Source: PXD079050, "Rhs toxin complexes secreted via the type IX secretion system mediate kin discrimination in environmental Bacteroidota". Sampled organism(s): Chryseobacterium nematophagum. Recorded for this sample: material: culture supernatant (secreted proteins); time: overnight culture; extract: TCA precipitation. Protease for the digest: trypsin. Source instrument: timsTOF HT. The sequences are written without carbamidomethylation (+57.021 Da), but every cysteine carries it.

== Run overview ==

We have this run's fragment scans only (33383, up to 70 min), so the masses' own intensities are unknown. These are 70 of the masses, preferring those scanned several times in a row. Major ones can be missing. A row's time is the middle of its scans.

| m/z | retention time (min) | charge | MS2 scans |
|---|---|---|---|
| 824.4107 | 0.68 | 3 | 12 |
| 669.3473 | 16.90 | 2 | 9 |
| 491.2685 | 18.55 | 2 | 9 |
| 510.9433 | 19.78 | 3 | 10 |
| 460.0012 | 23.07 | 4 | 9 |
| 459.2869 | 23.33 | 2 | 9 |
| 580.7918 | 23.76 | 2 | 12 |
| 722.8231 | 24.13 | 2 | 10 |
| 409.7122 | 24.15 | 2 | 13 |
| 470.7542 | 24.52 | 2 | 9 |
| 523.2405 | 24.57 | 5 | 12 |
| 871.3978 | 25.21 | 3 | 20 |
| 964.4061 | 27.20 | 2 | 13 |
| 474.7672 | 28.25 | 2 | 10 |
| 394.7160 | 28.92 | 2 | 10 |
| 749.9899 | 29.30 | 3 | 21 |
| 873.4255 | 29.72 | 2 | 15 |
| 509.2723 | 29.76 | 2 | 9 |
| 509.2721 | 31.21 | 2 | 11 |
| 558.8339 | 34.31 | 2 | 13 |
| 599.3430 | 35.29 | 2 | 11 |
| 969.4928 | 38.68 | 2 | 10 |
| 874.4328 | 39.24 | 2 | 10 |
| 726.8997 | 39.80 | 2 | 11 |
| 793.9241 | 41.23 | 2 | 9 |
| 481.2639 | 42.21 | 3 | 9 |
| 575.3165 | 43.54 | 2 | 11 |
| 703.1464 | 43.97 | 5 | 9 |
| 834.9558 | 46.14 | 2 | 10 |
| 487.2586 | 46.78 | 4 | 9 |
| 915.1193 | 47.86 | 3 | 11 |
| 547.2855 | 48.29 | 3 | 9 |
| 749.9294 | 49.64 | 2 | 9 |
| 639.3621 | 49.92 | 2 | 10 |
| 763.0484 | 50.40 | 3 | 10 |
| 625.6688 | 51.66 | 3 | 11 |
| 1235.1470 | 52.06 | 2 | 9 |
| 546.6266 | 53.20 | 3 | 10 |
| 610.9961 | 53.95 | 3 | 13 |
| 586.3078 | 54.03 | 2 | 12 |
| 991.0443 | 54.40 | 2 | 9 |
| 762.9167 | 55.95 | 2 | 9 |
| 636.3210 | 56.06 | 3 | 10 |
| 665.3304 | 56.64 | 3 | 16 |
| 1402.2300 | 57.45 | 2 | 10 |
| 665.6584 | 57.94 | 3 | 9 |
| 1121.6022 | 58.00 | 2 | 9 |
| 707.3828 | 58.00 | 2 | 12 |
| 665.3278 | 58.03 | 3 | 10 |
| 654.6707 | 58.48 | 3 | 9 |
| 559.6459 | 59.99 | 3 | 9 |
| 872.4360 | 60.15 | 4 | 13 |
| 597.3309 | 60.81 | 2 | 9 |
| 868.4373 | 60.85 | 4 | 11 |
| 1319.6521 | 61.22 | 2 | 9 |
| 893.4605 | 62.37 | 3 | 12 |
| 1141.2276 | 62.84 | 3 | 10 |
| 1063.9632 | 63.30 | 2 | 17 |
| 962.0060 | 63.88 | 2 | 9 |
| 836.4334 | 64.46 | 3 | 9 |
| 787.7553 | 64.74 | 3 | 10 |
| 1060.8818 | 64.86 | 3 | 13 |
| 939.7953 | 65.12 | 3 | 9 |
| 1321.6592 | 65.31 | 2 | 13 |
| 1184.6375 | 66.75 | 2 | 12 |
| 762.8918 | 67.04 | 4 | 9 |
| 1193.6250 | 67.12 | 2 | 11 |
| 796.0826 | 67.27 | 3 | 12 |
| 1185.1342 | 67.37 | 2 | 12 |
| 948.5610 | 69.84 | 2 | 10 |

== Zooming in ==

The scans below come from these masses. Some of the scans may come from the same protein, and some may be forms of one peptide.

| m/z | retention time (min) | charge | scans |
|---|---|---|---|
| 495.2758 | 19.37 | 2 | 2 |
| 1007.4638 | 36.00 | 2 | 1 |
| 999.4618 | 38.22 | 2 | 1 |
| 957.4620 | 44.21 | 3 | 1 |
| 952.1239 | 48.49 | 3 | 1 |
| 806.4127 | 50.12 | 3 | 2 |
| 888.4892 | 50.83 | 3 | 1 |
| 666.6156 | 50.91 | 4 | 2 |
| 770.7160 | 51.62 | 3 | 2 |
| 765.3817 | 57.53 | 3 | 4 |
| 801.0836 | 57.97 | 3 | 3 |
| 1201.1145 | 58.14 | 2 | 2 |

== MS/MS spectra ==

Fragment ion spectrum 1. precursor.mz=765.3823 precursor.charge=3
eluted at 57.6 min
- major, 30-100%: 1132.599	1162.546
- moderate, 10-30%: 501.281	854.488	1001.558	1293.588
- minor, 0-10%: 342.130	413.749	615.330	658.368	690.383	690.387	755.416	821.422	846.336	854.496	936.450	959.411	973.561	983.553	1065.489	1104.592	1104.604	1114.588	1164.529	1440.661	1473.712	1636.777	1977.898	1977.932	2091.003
Assignments: {"y6": 690.383, "y7": 821.422, "y8": 936.450, "y9": 1065.489, "y10": 1162.546, "y11": 1293.588, "y12": 1440.661, "y14": 1636.777, "b6": 658.368, "b7": 755.416, "b8": 854.488, "b9": 1001.558, "b9++": 501.281, "b10": 1132.599, "b11++": 615.330, "b13": 1473.712, "b17": 1977.932, "b18": 2091.003, "b9-H2O": 983.553, "b10-H2O": 1114.588, "a9": 973.561, "a10": 1104.604, "int(PED)": 342.130}
Suggested sequence: FGRPTVPVFMPEDMPFEIGK
Certainty: 0.99
Competing matches: n/a

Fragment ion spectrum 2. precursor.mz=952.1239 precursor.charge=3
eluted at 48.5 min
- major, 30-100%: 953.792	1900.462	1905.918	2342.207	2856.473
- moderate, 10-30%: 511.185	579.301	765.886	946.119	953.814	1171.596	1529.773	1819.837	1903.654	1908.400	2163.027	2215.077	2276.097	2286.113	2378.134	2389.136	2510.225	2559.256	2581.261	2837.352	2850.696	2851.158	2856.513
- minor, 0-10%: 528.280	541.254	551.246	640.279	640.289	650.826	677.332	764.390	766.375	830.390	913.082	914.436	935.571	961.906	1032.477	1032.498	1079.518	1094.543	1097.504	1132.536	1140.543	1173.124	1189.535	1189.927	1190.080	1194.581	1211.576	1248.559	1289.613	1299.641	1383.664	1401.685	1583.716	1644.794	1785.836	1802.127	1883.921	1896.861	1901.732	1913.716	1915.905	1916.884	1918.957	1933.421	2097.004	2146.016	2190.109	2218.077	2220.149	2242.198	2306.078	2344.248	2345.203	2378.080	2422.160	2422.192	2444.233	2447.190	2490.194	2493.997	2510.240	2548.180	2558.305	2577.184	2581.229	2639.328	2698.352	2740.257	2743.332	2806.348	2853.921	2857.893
Assignments: {"y5": 579.301, "y11++": 650.826, "y12": 1401.685, "y14": 1529.773, "y15": 1644.794, "y20++": 1079.518, "y21": 2215.077, "y22": 2286.113, "y24": 2510.225, "y25": 2581.229, "b6": 640.289, "b18": 1819.837, "b22": 2276.097, "b23": 2389.136, "b25": 2577.184, "y12-H2O": 1383.664, "b5-H2O": 551.246, "parent-H2O+++": 946.119}
Suggested sequence: ICASHAGLTLGEDGATHQVLEDIGMMK
Certainty: 0.99
Competing matches: n/a

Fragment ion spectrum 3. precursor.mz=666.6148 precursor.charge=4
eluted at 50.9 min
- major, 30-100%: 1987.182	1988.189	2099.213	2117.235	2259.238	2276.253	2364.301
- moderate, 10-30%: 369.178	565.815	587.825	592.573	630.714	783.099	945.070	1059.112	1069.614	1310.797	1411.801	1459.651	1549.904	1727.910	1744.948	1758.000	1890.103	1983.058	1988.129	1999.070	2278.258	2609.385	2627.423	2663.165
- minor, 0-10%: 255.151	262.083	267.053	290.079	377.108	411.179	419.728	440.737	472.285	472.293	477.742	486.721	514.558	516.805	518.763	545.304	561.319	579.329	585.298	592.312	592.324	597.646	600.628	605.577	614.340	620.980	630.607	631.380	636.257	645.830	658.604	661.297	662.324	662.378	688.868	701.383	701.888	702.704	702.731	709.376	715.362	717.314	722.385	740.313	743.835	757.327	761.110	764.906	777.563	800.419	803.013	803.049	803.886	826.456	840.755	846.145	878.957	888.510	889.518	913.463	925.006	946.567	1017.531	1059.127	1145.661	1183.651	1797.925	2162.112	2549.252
Assignments: {"y9": 1069.614, "y11": 1310.797, "y15++": 888.510, "y16++": 945.070, "y17": 1988.189, "y18": 2117.235, "y18++": 1059.112, "y20": 2364.301, "y21+++": 826.456, "y15-H2O": 1758.000, "y18-H2O": 2099.213, "y19-H2O": 2259.238, "b4-H2O": 369.178, "b7-H2O": 757.327}
Suggested sequence: EGISCEVINIHTIKPLDEEIILK
Certainty: 0.90
Competing matches: n/a

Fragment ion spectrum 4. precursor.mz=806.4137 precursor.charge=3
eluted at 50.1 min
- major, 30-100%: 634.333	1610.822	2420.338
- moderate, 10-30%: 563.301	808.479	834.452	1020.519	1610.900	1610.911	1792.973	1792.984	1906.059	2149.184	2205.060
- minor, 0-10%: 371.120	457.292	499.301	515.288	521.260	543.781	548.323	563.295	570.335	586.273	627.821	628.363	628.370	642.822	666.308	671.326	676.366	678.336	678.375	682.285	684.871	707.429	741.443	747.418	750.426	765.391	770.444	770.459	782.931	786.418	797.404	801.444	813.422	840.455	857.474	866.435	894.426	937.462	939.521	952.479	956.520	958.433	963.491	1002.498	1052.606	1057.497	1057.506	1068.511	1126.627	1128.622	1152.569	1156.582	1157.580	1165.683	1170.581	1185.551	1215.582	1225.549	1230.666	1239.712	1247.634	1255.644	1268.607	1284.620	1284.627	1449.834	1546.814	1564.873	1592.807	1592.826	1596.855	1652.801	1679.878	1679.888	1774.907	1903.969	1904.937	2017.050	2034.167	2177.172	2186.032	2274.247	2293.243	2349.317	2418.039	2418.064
Assignments: {"y5": 563.295, "y6": 634.333, "y7": 747.418, "y8": 834.452, "y9": 963.491, "y10": 1020.519, "y13": 1247.634, "y17": 1774.907, "y18++": 952.479, "y21": 2205.060, "y22++": 1152.569, "b8": 894.426, "b9": 1057.497, "b10": 1170.581, "b12": 1284.620, "b12++": 642.822, "y5-CH4SO": 499.301, "y6-CH4SO": 570.335, "y10-CH4SO": 956.520, "y10-H2O": 1002.498, "y12-CH4SO": 1126.627, "b16-H2O": 1652.801, "a8": 866.435}
Suggested sequence: IVTAEEHNYLGGLGESIAGM[+15.9949]LAR
Certainty: 0.99
Competing matches: n/a

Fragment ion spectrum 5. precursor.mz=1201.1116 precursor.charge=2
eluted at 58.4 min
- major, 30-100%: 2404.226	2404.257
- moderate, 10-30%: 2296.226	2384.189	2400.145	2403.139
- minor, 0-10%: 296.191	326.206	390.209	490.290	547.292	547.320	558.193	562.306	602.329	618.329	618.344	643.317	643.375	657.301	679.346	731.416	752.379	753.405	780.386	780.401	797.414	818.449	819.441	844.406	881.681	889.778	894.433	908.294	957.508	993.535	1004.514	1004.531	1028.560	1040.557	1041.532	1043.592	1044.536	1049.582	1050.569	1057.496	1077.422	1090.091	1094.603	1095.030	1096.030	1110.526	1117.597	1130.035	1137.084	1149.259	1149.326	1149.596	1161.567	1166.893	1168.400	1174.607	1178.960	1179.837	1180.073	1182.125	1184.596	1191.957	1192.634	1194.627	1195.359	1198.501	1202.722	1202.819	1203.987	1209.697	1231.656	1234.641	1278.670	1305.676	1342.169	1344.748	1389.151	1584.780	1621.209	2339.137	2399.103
Against scan 4, the neutral mass is about 16.01 Da lighter. Recurring here: scan 4's b8 and b9. Moved by the same mass: scan 4's y5 to 547.292, y7 to 731.416, y8 to 818.449, y10 to 1004.514.
Assignments: {"y4": 490.290, "y5": 547.292, "y6": 618.344, "y7": 731.416, "y8": 818.449, "y10": 1004.514, "y11": 1117.597, "y12": 1174.607, "y13": 1231.656, "y14": 1344.748, "y21++": 1095.030, "b7": 780.386, "b8": 894.433, "b9": 1057.496, "b3-H2O": 296.191}
Suggested sequence: IVTAEEHNYLGGLGESIAGMLAR
Certainty: 0.90
Competing matches: n/a

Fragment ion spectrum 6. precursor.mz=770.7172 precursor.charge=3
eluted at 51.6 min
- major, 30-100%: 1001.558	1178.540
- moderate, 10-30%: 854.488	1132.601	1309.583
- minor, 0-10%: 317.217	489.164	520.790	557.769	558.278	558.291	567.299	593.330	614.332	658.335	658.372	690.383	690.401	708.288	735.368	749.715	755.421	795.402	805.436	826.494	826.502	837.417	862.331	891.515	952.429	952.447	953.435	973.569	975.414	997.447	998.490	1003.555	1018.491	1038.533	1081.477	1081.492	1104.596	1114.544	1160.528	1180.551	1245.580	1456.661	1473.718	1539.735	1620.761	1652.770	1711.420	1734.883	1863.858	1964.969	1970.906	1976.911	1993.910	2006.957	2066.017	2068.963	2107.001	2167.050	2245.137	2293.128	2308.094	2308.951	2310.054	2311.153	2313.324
Compared with scan 1, this peptide measures about 16.00 Da heavier. The peaks in common include scan 1's b6, b7, b8, b9, b10, b13 and y6. Shifted by that mass: scan 1's b17 to 1993.910, b18 to 2107.001, y7 to 837.417, y8 to 952.447, y9 to 1081.492.
Assignments: {"y3": 317.217, "y5": 593.330, "y6": 690.383, "y7": 837.417, "y8": 952.447, "y9": 1081.492, "y10": 1178.540, "y11": 1309.583, "y12": 1456.661, "y14": 1652.770, "b6": 658.372, "b7": 755.421, "b8": 854.488, "b9": 1001.558, "b10": 1132.601, "b13": 1473.718, "b14": 1620.761, "b17": 1993.910, "b18": 2107.001, "y10-CH4SO": 1114.544, "y10-H2O": 1160.528, "y11-CH4SO": 1245.580, "b10-NH3++": 558.291, "b17-NH3": 1976.911, "a8": 826.494, "a9": 973.569, "int(PEDM[+15.9949])": 489.164}
Suggested sequence: FGRPTVPVFMPEDM[+15.9949]PFEIGK
Certainty: 0.99
Competing matches: n/a

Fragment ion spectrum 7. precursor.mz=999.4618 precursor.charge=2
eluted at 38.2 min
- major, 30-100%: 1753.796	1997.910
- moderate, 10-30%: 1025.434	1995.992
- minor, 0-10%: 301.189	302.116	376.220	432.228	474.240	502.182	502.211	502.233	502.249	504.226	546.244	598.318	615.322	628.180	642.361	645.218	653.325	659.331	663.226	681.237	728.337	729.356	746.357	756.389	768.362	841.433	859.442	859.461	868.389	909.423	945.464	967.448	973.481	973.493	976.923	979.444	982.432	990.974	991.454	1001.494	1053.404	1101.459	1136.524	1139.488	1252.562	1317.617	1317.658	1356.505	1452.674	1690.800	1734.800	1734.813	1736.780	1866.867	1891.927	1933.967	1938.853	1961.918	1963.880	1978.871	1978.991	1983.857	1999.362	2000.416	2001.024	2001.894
Assignments: {"y3": 376.220, "y5": 653.325, "y6": 768.362, "y8": 1025.434, "y9": 1139.488, "y10": 1252.562, "y12": 1452.674, "y15": 1753.796, "y16": 1866.867, "b5": 546.244, "b7": 746.357, "b8": 859.442, "b9": 973.481, "y8-H2O++": 504.226, "y15-NH3": 1736.780, "y15-H2O++": 868.389, "b7-H2O": 728.337, "b8-H2O": 841.433, "parent": 1997.910, "int(PGM[+15.9949])": 302.116, "int(PGM[+15.9949]TV)": 502.233}
Suggested sequence: MLPGM[+15.9949]TVINPCDYNQTK
Certainty: 0.98
Competing matches: n/a

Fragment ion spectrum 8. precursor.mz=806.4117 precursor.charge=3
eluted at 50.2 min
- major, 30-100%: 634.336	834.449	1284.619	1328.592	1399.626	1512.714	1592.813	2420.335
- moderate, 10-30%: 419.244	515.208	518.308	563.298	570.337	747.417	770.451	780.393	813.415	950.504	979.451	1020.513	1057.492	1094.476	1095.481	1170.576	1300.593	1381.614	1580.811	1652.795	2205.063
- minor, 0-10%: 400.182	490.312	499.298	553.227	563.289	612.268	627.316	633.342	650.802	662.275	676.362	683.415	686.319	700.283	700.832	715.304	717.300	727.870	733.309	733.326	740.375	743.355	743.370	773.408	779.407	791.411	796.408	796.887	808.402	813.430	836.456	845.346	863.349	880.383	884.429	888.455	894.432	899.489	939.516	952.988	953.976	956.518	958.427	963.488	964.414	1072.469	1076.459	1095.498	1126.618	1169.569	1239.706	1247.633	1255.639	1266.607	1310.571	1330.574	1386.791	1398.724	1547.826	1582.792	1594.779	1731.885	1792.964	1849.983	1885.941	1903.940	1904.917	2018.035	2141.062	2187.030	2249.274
Same precursor as scan 4 and at about the same time. Recurring here: that scan's y5, y6, y7, y8, y9, y10, y13 and y21.
Assignments: {"y5": 563.298, "y6": 634.336, "y7": 747.417, "y8": 834.449, "y9": 963.488, "y10": 1020.513, "y13": 1247.633, "y18": 1903.940, "y21": 2205.063, "b7": 780.393, "b8": 894.432, "b9": 1057.492, "b10": 1170.576, "b12": 1284.619, "b14++": 727.870, "y5-CH4SO": 499.298, "y6-CH4SO": 570.337, "y7-CH4SO": 683.415, "y8-CH4SO": 770.451, "y9-CH4SO": 899.489, "y10-CH4SO": 956.518, "y12-CH4SO": 1126.618, "y18-H2O": 1885.941, "y21-CH4SO": 2141.062, "y21-H2O": 2187.030, "b12-H2O": 1266.607, "b16-H2O": 1652.795}
Suggested sequence: IVTAEEHNYLGGLGESIAGM[+15.9949]LAR
Certainty: 0.99
Competing matches: n/a

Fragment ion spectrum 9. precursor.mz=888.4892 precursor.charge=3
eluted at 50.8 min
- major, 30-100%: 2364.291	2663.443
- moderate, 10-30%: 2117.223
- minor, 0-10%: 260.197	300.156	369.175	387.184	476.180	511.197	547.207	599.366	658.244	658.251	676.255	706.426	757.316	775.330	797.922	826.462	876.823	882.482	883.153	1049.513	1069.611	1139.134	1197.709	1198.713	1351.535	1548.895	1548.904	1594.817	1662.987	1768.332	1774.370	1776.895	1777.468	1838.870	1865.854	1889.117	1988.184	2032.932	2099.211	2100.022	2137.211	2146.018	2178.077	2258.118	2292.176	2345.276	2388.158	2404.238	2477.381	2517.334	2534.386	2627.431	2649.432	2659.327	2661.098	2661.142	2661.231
Same neutral mass as scan 3, in a different charge state and at about the same time. Recurring here: scan 3's y9, y17, y18, y20 and y21+++.
Assignments: {"y2": 260.197, "y9": 1069.611, "y10": 1197.709, "y10++": 599.366, "y12++": 706.426, "y13": 1548.895, "y16": 1889.117, "y17": 1988.184, "y18": 2117.223, "y19++": 1139.134, "y20": 2364.291, "y21": 2477.381, "y21+++": 826.462, "y22": 2534.386, "b3": 300.156, "b4": 387.184, "b6": 676.255, "b7": 775.330, "b14": 1594.817, "b14++": 797.922, "b19": 2178.077, "b21": 2404.238, "b22": 2517.334, "y18-H2O": 2099.211, "b4-H2O": 369.175, "b6-H2O": 658.251, "b7-H2O": 757.316, "parent-H2O+++": 882.482, "parent": 2663.443, "int(SCEV)": 476.180}
Suggested sequence: EGISCEVINIHTIKPLDEEIILK
Certainty: 0.99
Competing matches: n/a

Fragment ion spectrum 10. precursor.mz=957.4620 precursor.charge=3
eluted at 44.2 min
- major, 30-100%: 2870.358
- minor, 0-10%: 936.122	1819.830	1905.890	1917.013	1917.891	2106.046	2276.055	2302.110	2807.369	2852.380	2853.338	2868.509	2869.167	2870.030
Assignments: {"y22": 2302.110, "b18": 1819.830, "b22": 2276.055, "parent-CH4SO+++": 936.122, "parent": 2870.358}
Suggested sequence: ICASHAGLTLGEDGATHQVLEDIGM[+15.9949]MK
Certainty: 0.30
Competing matches: ICASHAGLTLGEDGATHQVLEDIGMM[+15.9949]K (prob. 0.30); anything else (prob. 0.40)

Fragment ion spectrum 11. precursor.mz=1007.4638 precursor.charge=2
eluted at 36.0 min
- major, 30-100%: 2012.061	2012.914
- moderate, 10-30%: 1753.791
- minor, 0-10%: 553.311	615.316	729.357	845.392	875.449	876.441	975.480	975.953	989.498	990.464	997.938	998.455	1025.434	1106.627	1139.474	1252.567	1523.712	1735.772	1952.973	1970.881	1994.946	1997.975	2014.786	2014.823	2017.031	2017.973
Relative to scan 7, the neutral mass is about 16.00 Da heavier. Shared peaks include scan 7's y8, y9, y10 and y15. Shifted by that mass: that scan's b8 to 875.449, b9 to 989.498.
Assignments: {"y8": 1025.434, "y9": 1139.474, "y10": 1252.567, "y15": 1753.791, "b8": 875.449, "b9": 989.498, "y15-H2O": 1735.772, "parent-H2O++": 998.455}
Suggested sequence: M[+15.9949]LPGM[+15.9949]TVINPCDYNQTK
Certainty: 0.90
Competing matches: n/a

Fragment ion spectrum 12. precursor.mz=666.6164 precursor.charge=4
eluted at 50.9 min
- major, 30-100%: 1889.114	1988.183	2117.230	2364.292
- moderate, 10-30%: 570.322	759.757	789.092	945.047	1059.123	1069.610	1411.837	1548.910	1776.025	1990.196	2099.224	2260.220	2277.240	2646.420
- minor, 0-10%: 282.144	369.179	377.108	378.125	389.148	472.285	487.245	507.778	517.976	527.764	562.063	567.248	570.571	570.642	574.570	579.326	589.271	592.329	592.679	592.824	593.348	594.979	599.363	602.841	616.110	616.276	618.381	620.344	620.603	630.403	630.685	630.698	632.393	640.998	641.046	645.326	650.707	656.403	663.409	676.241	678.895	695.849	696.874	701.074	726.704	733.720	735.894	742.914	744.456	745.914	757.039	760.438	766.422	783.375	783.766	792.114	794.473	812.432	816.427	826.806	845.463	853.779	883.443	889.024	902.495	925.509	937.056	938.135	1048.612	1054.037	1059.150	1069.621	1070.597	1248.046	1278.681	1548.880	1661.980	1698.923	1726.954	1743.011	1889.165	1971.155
Same precursor as scan 3 and at about the same time. Recurring here: that scan's y9, y17, y18, y18++ and y20.
Assignments: {"y6": 744.456, "y9": 1069.610, "y10++": 599.363, "y12": 1411.837, "y13": 1548.910, "y14": 1661.980, "y15": 1776.025, "y15+++": 592.679, "y16": 1889.114, "y16++": 945.047, "y17": 1988.183, "y17+++": 663.409, "y18": 2117.230, "y18++": 1059.123, "y19": 2277.240, "y19+++": 759.757, "y20": 2364.292, "y22+++": 845.463, "b19+++": 726.704, "y17-NH3": 1971.155, "y18-H2O": 2099.224, "y19-NH3": 2260.220, "b3-H2O": 282.144, "b4-H2O": 369.179, "int(CEV)": 389.148}
Suggested sequence: EGISCEVINIHTIKPLDEEIILK
Certainty: 0.99
Competing matches: n/a

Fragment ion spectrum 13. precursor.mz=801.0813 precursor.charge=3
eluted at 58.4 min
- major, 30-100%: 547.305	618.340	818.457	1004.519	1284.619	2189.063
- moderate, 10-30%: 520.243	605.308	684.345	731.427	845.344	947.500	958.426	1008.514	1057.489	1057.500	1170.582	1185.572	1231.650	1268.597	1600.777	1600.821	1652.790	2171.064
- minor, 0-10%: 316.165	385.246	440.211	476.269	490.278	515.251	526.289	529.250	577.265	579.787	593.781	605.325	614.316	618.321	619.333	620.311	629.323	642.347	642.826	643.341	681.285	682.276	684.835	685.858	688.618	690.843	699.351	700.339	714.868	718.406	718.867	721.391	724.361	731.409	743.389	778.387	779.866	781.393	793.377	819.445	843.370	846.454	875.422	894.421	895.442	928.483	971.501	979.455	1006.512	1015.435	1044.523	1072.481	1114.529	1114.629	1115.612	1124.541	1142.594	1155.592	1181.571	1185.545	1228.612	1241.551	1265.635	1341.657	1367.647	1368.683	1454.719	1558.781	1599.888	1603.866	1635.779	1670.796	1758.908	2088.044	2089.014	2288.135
The same neutral mass as scan 5, in a different charge state and at about the same time. The peaks in common include that scan's b9, y4, y5, y6, y7, y8, y10 and y13.
Assignments: {"y4": 490.278, "y5": 547.305, "y6": 618.340, "y7": 731.427, "y8": 818.457, "y9": 947.500, "y10": 1004.519, "y13": 1231.650, "y17": 1758.908, "y20": 2088.044, "y20++": 1044.523, "y21": 2189.063, "y22": 2288.135, "b4": 385.246, "b6": 643.341, "b8": 894.421, "b9": 1057.500, "b9++": 529.250, "b10": 1170.582, "b11++": 614.316, "b12": 1284.619, "b12++": 642.826, "b13++": 699.351, "b14": 1454.719, "b16": 1670.796, "y21-H2O": 2171.064, "b9-H2O++": 520.243, "b11-H2O++": 605.308, "b13-NH3++": 690.843, "b14-H2O++": 718.867, "b16-H2O": 1652.790, "a10": 1142.594}
Suggested sequence: IVTAEEHNYLGGLGESIAGMLAR
Certainty: 0.99
Competing matches: n/a

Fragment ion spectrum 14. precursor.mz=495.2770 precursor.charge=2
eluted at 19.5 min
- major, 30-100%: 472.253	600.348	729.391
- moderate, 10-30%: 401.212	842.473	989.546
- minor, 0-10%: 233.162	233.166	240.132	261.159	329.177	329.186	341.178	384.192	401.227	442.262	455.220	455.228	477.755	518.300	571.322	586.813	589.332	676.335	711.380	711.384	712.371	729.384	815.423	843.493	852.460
Assignments: {"y3": 401.212, "y4": 472.253, "y5": 600.348, "y6": 729.391, "y7": 842.473, "b2": 261.159, "b4": 518.300, "b5": 589.332, "b7": 815.423, "y3-NH3": 384.192, "y4-NH3": 455.228, "y6-H2O": 711.380, "y6-NH3": 712.371, "b5-H2O": 571.322, "a2": 233.166, "parent": 989.546}
Suggested sequence: FIEKAPER
Certainty: 0.99
Competing matches: n/a

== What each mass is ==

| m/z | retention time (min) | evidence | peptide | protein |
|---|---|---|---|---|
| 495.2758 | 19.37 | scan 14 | FIEKAPER | Transketolase family protein (A0A3M7L853) |
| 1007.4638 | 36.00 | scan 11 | M[+15.9949]LPGM[+15.9949]TVINPCDYNQTK | Transketolase family protein (A0A3M7L853) |
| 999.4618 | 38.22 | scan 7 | MLPGM[+15.9949]TVINPCDYNQTK | Transketolase family protein (A0A3M7L853) |
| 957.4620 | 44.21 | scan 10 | ICASHAGLTLGEDGATHQVLEDIGM[+15.9949]MK (only a guess) | Transketolase family protein (A0A3M7L853), if the peptide is right |
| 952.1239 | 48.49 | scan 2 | ICASHAGLTLGEDGATHQVLEDIGMMK | Transketolase family protein (A0A3M7L853) |
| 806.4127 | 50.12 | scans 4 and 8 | IVTAEEHNYLGGLGESIAGM[+15.9949]LAR | Transketolase family protein (A0A3M7L853) |
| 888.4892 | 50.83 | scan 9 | EGISCEVINIHTIKPLDEEIILK | Transketolase family protein (A0A3M7L853) |
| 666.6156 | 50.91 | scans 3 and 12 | EGISCEVINIHTIKPLDEEIILK | Transketolase family protein (A0A3M7L853) |
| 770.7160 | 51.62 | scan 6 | FGRPTVPVFMPEDM[+15.9949]PFEIGK | Transketolase family protein (A0A3M7L853) |
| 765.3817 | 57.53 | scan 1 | FGRPTVPVFMPEDMPFEIGK | Transketolase family protein (A0A3M7L853) |
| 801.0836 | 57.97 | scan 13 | IVTAEEHNYLGGLGESIAGMLAR | Transketolase family protein (A0A3M7L853) |
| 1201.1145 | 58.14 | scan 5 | IVTAEEHNYLGGLGESIAGMLAR | Transketolase family protein (A0A3M7L853) |

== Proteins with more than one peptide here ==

- Scans 1, 2, 3, 4, 5, 6, 7, 8, 9, 11, 12, 13 and 14: 6 peptides of Transketolase family protein (D1632_15335, A0A3M7L853). These scans cover residues 45-52, 107-150, 167-186, 218-240 and 248-270 of its 314 residues. Scan 10 may belong here too.